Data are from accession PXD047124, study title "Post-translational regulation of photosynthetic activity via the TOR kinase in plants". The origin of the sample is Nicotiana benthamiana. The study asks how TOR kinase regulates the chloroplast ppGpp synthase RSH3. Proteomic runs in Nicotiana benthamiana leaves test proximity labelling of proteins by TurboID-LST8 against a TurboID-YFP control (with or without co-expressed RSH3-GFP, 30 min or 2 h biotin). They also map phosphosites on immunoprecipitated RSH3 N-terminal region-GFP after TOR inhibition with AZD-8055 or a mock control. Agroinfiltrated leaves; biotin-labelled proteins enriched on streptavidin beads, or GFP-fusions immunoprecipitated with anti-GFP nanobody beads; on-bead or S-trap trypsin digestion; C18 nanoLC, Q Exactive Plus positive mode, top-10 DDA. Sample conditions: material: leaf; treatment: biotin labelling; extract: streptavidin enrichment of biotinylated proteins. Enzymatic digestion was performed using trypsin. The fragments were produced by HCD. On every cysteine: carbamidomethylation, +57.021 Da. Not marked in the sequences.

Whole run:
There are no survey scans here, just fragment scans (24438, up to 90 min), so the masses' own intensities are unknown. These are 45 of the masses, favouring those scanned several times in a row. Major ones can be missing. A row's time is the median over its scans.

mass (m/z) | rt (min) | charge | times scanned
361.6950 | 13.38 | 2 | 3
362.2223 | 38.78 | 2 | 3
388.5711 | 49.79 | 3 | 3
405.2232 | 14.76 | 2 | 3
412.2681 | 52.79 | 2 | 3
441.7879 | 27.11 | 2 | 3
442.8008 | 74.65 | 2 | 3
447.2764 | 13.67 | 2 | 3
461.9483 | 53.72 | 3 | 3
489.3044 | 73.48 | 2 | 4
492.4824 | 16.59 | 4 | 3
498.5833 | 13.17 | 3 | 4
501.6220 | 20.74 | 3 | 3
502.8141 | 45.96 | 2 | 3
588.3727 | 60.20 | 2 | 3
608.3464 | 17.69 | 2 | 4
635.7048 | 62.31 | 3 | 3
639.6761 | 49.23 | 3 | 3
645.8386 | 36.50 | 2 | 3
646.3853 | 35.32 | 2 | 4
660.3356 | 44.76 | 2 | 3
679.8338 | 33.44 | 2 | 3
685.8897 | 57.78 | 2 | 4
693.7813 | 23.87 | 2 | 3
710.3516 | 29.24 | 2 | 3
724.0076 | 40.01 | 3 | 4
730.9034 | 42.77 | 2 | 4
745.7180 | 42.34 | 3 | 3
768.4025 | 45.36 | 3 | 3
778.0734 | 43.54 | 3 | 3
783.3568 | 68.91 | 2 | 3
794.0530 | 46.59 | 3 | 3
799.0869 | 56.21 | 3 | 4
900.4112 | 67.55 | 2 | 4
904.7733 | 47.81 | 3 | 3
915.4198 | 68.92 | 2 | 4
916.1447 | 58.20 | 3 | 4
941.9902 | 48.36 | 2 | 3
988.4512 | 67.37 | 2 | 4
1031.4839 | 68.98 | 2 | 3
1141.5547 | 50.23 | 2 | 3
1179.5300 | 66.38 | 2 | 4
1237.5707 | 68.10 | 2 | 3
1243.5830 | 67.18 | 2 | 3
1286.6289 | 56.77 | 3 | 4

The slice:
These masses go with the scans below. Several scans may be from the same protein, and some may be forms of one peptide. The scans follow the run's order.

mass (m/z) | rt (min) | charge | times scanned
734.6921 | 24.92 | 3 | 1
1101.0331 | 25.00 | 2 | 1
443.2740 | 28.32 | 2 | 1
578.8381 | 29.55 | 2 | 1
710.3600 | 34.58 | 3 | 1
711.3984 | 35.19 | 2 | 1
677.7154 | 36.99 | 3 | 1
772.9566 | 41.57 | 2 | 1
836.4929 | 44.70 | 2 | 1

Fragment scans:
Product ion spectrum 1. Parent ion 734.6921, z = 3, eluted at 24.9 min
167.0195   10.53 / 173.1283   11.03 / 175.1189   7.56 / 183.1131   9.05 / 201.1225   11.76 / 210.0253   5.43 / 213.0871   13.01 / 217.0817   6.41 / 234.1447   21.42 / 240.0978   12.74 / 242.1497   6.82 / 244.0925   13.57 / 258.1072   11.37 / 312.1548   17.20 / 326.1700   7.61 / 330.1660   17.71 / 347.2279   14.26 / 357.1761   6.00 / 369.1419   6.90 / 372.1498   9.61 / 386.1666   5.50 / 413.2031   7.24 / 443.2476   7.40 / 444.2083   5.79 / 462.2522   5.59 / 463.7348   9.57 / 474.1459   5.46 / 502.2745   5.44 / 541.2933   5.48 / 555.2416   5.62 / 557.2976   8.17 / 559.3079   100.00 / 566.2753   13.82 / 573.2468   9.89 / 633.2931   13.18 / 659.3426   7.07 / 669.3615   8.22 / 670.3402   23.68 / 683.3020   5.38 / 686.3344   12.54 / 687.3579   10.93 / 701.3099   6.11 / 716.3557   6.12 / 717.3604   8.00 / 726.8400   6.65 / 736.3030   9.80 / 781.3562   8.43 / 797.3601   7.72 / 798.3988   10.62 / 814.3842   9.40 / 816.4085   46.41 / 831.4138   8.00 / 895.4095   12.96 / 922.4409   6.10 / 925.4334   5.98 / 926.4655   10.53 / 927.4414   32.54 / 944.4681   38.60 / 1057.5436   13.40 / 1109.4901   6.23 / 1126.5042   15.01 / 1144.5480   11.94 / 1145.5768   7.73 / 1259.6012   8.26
Call: ISELNEQQDSLQEQPDLSK with an M+1 precursor
Posterior probability: 99%
Source protein: SPX domain-containing membrane protein At4g22990-like isoform X1 (LOC104224471, A0A1U7W315, Nicotiana sylvestris)
Fragment assignments: a2 = 173.1283, b2-18 = 183.1131, b2 = 201.1225, int(PD) = 213.0871, int(SE) = 217.0817, y2 = 234.1447, int(EQ-18) = 240.0978, int(LQ) = 242.1497, int(NE) = 244.0925, int(EQ) = 258.1072, b3-18 = 312.1548, int(PDL) = 326.1700, b3 = 330.1660, y3 = 347.2279, int(ELN) = 357.1761, int(NEQ) = 372.1498, int(EQQ) = 386.1666, int(PDLS) = 413.2031, b4 = 443.2476, int(SELN) = 444.2083, y4 = 462.2522, y8-18(2+) = 463.7348, y5-18 = 541.2933, b5 = 557.2976, y5 = 559.3079, y6-18 = 669.3615, y6-17 = 670.3402, b6 = 686.3344, y6 = 687.3579, b7-17 = 797.3601, y7-18 = 798.3988, b7 = 814.3842, y7 = 816.4085, b8-17 = 925.4334, y8-18 = 926.4655, y8-17 = 927.4414, y8 = 944.4681, y9 = 1057.5436, b10-18 = 1126.5042, y11 = 1259.6012

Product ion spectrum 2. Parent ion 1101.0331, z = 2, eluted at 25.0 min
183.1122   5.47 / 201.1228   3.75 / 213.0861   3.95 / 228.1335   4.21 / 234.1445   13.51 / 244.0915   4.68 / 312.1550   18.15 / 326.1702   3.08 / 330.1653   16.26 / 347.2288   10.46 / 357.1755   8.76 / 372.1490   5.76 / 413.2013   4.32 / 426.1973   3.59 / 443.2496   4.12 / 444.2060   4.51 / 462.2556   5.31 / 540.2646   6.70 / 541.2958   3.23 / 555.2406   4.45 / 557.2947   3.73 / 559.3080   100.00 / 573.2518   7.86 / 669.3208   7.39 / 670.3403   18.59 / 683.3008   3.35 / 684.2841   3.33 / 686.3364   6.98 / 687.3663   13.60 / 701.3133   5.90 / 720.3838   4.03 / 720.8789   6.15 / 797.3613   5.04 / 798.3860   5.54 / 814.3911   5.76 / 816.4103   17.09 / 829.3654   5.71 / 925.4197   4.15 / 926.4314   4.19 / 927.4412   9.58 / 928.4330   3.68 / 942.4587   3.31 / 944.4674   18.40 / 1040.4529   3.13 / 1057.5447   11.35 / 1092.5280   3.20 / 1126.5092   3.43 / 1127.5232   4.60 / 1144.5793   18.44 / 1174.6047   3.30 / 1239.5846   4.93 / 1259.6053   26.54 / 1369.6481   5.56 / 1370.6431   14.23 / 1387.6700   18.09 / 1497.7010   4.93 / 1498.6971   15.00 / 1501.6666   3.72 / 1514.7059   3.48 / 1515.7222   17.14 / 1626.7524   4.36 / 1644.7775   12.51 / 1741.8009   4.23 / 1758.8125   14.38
Call: ISELNEQQDSLQEQPDLSK
Posterior probability: 99%
Source protein: SPX domain-containing membrane protein At4g22990-like isoform X1 (LOC104224471, A0A1U7W315, Nicotiana sylvestris)
Fragment assignments: b2-18 = 183.1122, b2 = 201.1228, int(PD) = 213.0861, int(LN) = 228.1335, y2 = 234.1445, int(NE) = 244.0915, b3-18 = 312.1550, int(PDL) = 326.1702, b3 = 330.1653, y3 = 347.2288, int(ELN) = 357.1755, int(NEQ) = 372.1490, int(PDLS) = 413.2013, b4 = 443.2496, int(SELN) = 444.2060, y4 = 462.2556, b5-17 = 540.2646, y5-18 = 541.2958, b5 = 557.2947, y5 = 559.3080, y6-17 = 670.3403, b6 = 686.3364, y6 = 687.3663, b7-17 = 797.3613, b7 = 814.3911, y7 = 816.4103, b8-17 = 925.4197, b8-17 isotope = 926.4314, y8-17 = 927.4412, b8 = 942.4587, y8 = 944.4674, b9-17 = 1040.4529, y9 = 1057.5447, precursor-17(2+) = 1092.5280, b10-18 = 1126.5092, y10 = 1144.5793, b11-18 = 1239.5846, y11 = 1259.6053, y12-18 = 1369.6481, y12-17 = 1370.6431, y12 = 1387.6700, y13-18 = 1497.7010, y13-17 = 1498.6971, b13 = 1514.7059, y13 = 1515.7222, y14-18 = 1626.7524, y14 = 1644.7775, y15-17 = 1741.8009, y15 = 1758.8125

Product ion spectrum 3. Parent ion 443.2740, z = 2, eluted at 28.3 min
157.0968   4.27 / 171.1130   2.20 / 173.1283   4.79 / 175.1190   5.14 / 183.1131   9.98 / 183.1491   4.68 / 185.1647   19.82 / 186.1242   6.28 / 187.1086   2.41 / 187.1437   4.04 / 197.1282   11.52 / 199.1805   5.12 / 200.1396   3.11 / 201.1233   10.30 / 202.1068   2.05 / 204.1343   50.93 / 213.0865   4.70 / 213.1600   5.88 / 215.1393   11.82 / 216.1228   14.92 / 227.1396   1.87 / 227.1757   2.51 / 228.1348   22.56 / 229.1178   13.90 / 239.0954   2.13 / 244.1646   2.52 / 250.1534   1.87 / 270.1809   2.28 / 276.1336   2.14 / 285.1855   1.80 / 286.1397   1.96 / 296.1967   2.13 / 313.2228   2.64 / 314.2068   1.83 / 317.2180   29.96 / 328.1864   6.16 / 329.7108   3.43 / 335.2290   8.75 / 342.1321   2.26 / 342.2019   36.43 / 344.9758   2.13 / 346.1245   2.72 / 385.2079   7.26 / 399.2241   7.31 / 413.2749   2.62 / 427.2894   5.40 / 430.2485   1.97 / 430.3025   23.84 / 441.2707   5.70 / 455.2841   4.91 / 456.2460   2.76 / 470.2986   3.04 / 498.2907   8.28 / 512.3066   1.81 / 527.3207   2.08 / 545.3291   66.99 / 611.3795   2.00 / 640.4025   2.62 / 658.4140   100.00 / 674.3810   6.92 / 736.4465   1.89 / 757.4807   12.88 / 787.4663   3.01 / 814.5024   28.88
Call: AGVIDLIGK
Posterior probability: 99%
Source protein: Sulfate transporter 4.1, chloroplastic-like (LOC104227828, A0A1U7WMG2, Nicotiana sylvestris)
Fragment assignments: int(GV) = 157.0968, int(IG) = 171.1130, int(VI-28) = 185.1647, y2-18 = 186.1242, y2-17 = 187.1086, int(LI-28) = 199.1805, a3 = 200.1396, int(ID-28) = 201.1233, y2 = 204.1343, int(VI) = 213.1600, int(LI) = 227.1757, b3 = 228.1348, int(ID) = 229.1178, int(GVI) = 270.1809, y3 = 317.2180, int(VID) = 328.1864, y6(2+) = 329.7108, int(IDL) = 342.2019, int(GVID) = 385.2079, int(DLIG) = 399.2241, y4-17 = 413.2749, y4 = 430.3025, int(VIDL) = 441.2707, int(IDLI) = 455.2841, b5 = 456.2460, y5-18 = 527.3207, y5 = 545.3291, y6-18 = 640.4025, y6 = 658.4140, y7 = 757.4807, y8 = 814.5024

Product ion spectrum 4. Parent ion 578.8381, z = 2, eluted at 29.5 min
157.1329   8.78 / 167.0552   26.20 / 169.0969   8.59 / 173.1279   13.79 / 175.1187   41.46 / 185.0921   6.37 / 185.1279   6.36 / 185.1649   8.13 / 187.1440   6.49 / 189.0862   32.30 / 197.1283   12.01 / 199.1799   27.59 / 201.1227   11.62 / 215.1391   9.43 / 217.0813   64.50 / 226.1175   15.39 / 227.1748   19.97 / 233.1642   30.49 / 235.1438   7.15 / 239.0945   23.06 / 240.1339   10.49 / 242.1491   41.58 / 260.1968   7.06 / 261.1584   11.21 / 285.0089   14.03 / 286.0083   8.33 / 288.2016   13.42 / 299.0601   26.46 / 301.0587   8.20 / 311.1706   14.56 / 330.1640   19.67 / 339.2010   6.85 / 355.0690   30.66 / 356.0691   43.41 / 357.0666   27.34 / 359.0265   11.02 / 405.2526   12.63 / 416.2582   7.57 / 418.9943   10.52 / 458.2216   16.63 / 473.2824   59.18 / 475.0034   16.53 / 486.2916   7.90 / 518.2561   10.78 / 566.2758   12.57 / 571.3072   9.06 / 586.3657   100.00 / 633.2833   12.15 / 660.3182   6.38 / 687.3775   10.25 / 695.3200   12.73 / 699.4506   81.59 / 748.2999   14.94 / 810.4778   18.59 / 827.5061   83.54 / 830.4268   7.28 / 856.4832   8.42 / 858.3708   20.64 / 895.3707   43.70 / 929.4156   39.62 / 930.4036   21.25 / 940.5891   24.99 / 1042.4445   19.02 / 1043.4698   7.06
Call: SEIQILGQIR
Posterior probability: 99%
Source protein: Leucine-rich repeat receptor-like serine/threonine/tyrosine-protein kinase SOBIR1 (LOC104223777, A0A1U7WH59, Nicotiana sylvestris)
Fragment assignments: y1 = 175.1187, a2 = 189.0862, int(IL-28) = 199.1799, b2 = 217.0813, int(IL) = 227.1748, int(IQ) = 242.1491, y2 = 288.2016, b3 = 330.1640, y3 = 416.2582, b4 = 458.2216, y4 = 473.2824, b5 = 571.3072, y5 = 586.3657, y6 = 699.4506, y7-17 = 810.4778, y7 = 827.5061, y8 = 940.5891

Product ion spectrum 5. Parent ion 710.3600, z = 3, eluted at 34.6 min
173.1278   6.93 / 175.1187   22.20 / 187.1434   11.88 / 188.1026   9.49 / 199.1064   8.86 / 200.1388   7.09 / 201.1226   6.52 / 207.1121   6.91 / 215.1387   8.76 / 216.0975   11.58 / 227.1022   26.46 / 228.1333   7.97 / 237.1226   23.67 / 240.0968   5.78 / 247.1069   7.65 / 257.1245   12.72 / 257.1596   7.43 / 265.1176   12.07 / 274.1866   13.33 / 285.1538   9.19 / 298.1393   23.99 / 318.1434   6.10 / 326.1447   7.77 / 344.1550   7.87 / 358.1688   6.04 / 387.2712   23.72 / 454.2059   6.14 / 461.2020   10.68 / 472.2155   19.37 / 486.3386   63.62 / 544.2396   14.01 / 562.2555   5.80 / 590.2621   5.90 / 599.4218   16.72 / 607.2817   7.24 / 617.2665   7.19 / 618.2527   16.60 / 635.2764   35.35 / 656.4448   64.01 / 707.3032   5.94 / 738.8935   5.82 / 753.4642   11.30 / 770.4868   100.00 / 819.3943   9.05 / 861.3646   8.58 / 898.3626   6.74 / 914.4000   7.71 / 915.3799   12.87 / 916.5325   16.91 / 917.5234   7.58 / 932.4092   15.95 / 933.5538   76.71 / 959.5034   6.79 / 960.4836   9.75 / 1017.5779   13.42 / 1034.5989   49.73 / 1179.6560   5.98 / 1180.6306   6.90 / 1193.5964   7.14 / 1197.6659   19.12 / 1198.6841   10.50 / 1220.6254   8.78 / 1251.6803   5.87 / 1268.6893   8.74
Call: NTQQYPEAYTYNGIVIVR
Posterior probability: 99%
Source protein: Sulfate transporter 4.1, chloroplastic-like (LOC104227828, A0A1U7WMG2, Nicotiana sylvestris)
Fragment assignments: y1 = 175.1187, a2 = 188.1026, int(PE-28) = 199.1064, b2 = 216.0975, int(PE) = 227.1022, int(YT-28) = 237.1226, int(YT-18) = 247.1069, int(QQ) = 257.1245, y2-17 = 257.1596, int(YT) = 265.1176, y2 = 274.1866, int(NGI) = 285.1538, int(PEA) = 298.1393, b3-18 = 326.1447, b3 = 344.1550, int(TQQ) = 358.1688, y3 = 387.2712, b4-18 = 454.2059, int(YPEA) = 461.2020, b4 = 472.2155, y4 = 486.3386, y5 = 599.4218, a5 = 607.2817, b5-18 = 617.2665, b5-17 = 618.2527, b5 = 635.2764, y6 = 656.4448, y13-18(2+) = 738.8935, y7-17 = 753.4642, y7 = 770.4868, b7 = 861.3646, b8-18 = 914.4000, b8-17 = 915.3799, b8 = 932.4092, y8 = 933.5538, y9-17 = 1017.5779, y9 = 1034.5989, y10-18 = 1179.6560, y10-17 = 1180.6306, y10 = 1197.6659, y11-17 = 1251.6803, y11 = 1268.6893

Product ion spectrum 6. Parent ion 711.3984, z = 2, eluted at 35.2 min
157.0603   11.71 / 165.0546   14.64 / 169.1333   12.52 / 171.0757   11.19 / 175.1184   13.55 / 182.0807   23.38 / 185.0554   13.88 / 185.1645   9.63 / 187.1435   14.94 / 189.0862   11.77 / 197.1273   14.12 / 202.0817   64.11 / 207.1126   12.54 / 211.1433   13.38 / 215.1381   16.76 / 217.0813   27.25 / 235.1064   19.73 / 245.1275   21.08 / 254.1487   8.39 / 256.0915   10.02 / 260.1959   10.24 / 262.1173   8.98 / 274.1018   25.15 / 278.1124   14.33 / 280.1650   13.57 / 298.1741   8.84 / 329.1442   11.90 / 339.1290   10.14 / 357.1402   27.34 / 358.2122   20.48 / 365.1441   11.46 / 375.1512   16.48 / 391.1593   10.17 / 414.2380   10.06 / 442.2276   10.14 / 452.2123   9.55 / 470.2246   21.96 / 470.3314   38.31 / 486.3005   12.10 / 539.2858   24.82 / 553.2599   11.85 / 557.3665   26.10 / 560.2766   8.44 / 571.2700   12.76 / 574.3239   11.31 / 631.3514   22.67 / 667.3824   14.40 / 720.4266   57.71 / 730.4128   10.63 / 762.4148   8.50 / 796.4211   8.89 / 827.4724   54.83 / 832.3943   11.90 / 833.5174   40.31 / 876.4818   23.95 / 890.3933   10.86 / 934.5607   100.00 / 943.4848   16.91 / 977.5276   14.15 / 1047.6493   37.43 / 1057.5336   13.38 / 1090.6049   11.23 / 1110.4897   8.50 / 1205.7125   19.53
Call: TDGTLTIYSPLIK
Posterior probability: 99%
Source protein: Leucine-rich repeat receptor-like serine/threonine/tyrosine-protein kinase SOBIR1 (LOC104223777, A0A1U7WH59, Nicotiana sylvestris)
Fragment assignments: a2 = 189.0862, b2 = 217.0813, b3-18 = 256.0915, y2 = 260.1959, b3 = 274.1018, int(SPL-18) = 280.1650, int(SPL) = 298.1741, b4-18 = 357.1402, b4 = 375.1512, b5-18 = 470.2246, y4 = 470.3314, y5 = 557.3665, b6-18 = 571.2700, y6 = 720.4266, y7 = 833.5174, y8 = 934.5607, y9 = 1047.6493, y11 = 1205.7125

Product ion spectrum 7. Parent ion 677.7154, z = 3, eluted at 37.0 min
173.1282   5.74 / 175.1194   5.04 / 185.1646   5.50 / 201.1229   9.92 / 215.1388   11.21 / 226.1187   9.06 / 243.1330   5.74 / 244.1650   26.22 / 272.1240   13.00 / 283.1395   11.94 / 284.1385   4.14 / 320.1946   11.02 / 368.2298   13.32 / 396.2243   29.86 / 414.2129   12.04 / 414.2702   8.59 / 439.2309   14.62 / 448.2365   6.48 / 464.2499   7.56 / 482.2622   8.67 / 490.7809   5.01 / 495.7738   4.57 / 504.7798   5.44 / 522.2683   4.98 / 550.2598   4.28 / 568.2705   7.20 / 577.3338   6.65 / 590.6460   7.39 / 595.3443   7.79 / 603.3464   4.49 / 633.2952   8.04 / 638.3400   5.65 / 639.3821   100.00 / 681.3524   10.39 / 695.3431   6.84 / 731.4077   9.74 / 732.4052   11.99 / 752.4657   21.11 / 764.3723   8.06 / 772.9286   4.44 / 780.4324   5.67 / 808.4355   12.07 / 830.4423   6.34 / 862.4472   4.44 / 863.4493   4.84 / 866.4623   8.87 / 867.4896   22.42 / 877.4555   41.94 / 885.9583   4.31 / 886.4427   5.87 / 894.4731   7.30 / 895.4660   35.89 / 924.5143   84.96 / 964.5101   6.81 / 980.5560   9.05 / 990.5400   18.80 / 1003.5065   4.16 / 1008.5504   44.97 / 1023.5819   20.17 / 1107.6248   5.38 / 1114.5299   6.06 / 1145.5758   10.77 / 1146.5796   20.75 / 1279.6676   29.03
Call: IYHPPSISLVGDIPQGLPK
Posterior probability: 99%
Source protein: Sulfate transporter 4.1, chloroplastic-like (LOC104227828, A0A1U7WMG2, Nicotiana sylvestris)
Fragment assignments: int(SI-28) = 173.1282, int(SI) = 201.1229, int(PQ) = 226.1187, y2 = 244.1650, int(VGD) = 272.1240, int(PQG) = 283.1395, y6(2+) = 320.1946, int(IPQG) = 396.2243, b3 = 414.2129, y4 = 414.2702, b8-18(2+) = 439.2309, b8(2+) = 448.2365, int(PPSIS) = 482.2622, b9-18(2+) = 495.7738, b9(2+) = 504.7798, int(PPSISL) = 595.3443, y12-18(2+) = 603.3464, y6 = 639.3821, y7 = 752.4657, b7 = 808.4355, y8 = 867.4896, b8-18 = 877.4555, b8 = 895.4660, y9 = 924.5143, a9 = 980.5560, b9-18 = 990.5400, b9 = 1008.5504, y10 = 1023.5819, b10 = 1107.6248, b12 = 1279.6676

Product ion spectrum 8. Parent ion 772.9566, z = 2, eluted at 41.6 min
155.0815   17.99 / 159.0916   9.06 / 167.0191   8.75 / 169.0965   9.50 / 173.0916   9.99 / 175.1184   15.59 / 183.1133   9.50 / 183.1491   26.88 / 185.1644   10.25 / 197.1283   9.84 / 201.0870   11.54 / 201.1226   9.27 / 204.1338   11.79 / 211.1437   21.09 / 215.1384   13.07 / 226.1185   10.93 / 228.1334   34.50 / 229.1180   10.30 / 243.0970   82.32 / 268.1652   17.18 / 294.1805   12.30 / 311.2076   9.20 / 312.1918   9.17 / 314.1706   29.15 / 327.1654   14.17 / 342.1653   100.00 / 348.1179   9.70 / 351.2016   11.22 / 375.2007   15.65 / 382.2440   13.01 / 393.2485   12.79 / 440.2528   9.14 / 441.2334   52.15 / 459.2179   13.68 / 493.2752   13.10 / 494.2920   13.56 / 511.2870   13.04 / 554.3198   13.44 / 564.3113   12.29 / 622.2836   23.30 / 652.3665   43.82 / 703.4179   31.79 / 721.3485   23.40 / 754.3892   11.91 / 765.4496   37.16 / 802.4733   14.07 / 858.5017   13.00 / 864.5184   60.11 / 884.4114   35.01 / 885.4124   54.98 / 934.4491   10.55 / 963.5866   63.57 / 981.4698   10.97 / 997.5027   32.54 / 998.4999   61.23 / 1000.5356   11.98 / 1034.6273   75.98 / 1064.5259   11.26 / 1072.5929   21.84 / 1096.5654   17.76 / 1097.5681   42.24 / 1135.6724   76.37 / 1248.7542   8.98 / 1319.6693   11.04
Call: AAGPLTAVVLGTTFVK
Posterior probability: 99%
Source protein: Sulfate transporter 4.1, chloroplastic-like (LOC104227828, A0A1U7WMG2, Nicotiana sylvestris)
Fragment assignments: int(AGP) = 226.1185, int(GPL) = 268.1652, int(PLT-18) = 294.1805, int(PLT) = 312.1918, y3 = 393.2485, b6-18 = 493.2752, y4 = 494.2920, b6 = 511.2870, b7-18 = 564.3113, y6 = 652.3665, y7 = 765.4496, y8 = 864.5184, y9 = 963.5866, y10 = 1034.6273, y11 = 1135.6724, y12 = 1248.7542

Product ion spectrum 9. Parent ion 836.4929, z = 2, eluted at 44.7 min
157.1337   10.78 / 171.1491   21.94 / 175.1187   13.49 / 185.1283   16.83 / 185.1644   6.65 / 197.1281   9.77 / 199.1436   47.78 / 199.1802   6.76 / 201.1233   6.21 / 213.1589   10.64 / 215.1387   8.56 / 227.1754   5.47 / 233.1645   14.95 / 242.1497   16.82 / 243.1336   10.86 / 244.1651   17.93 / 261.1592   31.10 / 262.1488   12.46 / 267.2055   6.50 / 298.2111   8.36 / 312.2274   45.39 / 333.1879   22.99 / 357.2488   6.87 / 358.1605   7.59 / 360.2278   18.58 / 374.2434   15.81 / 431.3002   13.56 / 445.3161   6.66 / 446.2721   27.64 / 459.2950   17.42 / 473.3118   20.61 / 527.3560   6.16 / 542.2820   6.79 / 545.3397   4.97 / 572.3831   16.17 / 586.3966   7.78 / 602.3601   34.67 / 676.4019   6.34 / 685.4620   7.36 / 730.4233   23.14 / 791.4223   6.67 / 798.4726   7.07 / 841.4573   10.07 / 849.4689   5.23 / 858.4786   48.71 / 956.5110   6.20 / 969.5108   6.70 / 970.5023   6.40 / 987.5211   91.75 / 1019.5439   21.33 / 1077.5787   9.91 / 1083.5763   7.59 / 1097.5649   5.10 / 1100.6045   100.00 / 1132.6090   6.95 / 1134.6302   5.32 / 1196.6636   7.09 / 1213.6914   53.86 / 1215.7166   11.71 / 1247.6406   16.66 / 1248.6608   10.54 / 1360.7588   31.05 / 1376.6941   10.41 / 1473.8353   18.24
Call: VVLFLLEQQGVLASR
Posterior probability: 99%
Source protein: SPX domain-containing membrane protein At4g22990-like isoform X1 (LOC104224471, A0A1U7W315, Nicotiana sylvestris)
Fragment assignments: int(LA-28) = 157.1337, a2 = 171.1491, y1 = 175.1187, int(LA) = 185.1283, int(VL-28) = 185.1644, b2 = 199.1436, int(LL-28) = 199.1802, int(VL) = 213.1589, int(LE-28) = 215.1387, int(LL) = 227.1754, int(LF-28) = 233.1645, int(LE) = 243.1336, int(LF) = 261.1592, y2 = 262.1488, b3 = 312.2274, y3 = 333.1879, int(VLF) = 360.2278, int(LFL) = 374.2434, a4 = 431.3002, y4 = 446.2721, b4 = 459.2950, int(VLFL) = 473.3118, y5 = 545.3397, b5 = 572.3831, y6 = 602.3601, b6 = 685.4620, y7 = 730.4233, y8-17 = 841.4573, y8 = 858.4786, y9-18 = 969.5108, y9-17 = 970.5023, y9 = 987.5211, y10-17 = 1083.5763, y10 = 1100.6045, y11-17 = 1196.6636, y11 = 1213.6914, y12 = 1360.7588, y13 = 1473.8353

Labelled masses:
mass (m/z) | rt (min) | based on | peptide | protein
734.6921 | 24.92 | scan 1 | ISELNEQQDSLQEQPDLSK with an M+1 precursor | SPX domain-containing membrane protein At4g22990-like isoform X1 (A0A1U7W315)
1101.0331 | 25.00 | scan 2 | ISELNEQQDSLQEQPDLSK | SPX domain-containing membrane protein At4g22990-like isoform X1 (A0A1U7W315)
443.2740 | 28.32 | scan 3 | AGVIDLIGK | Sulfate transporter 4.1, chloroplastic-like (A0A1U7WMG2)
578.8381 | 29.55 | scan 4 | SEIQILGQIR | Leucine-rich repeat receptor-like serine/threonine/tyrosine-protein kinase SOBIR1 (A0A1U7WH59)
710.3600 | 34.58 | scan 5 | NTQQYPEAYTYNGIVIVR | Sulfate transporter 4.1, chloroplastic-like (A0A1U7WMG2)
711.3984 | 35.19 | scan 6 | TDGTLTIYSPLIK | Leucine-rich repeat receptor-like serine/threonine/tyrosine-protein kinase SOBIR1 (A0A1U7WH59)
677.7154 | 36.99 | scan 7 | IYHPPSISLVGDIPQGLPK | Sulfate transporter 4.1, chloroplastic-like (A0A1U7WMG2)
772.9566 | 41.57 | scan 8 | AAGPLTAVVLGTTFVK | Sulfate transporter 4.1, chloroplastic-like (A0A1U7WMG2)
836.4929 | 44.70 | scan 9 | VVLFLLEQQGVLASR | SPX domain-containing membrane protein At4g22990-like isoform X1 (A0A1U7W315)

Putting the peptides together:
- Scans 1, 2 and 9: 2 peptides of SPX domain-containing membrane protein At4g22990-like isoform X1 (LOC104224471, A0A1U7W315, Nicotiana sylvestris). These scans cover residues 62-95 of its 694 residues.
- Scans 3, 5, 7 and 8: 4 peptides of Sulfate transporter 4.1, chloroplastic-like (LOC104227828, A0A1U7WMG2, Nicotiana sylvestris). These scans cover residues 290-324, 519-536 and 624-632 of its 712 residues.
- Scans 4 and 6: 2 peptides of Leucine-rich repeat receptor-like serine/threonine/tyrosine-protein kinase SOBIR1 (LOC104223777, A0A1U7WH59, Nicotiana sylvestris). These scans cover residues 316-328 and 401-410 of its 636 residues.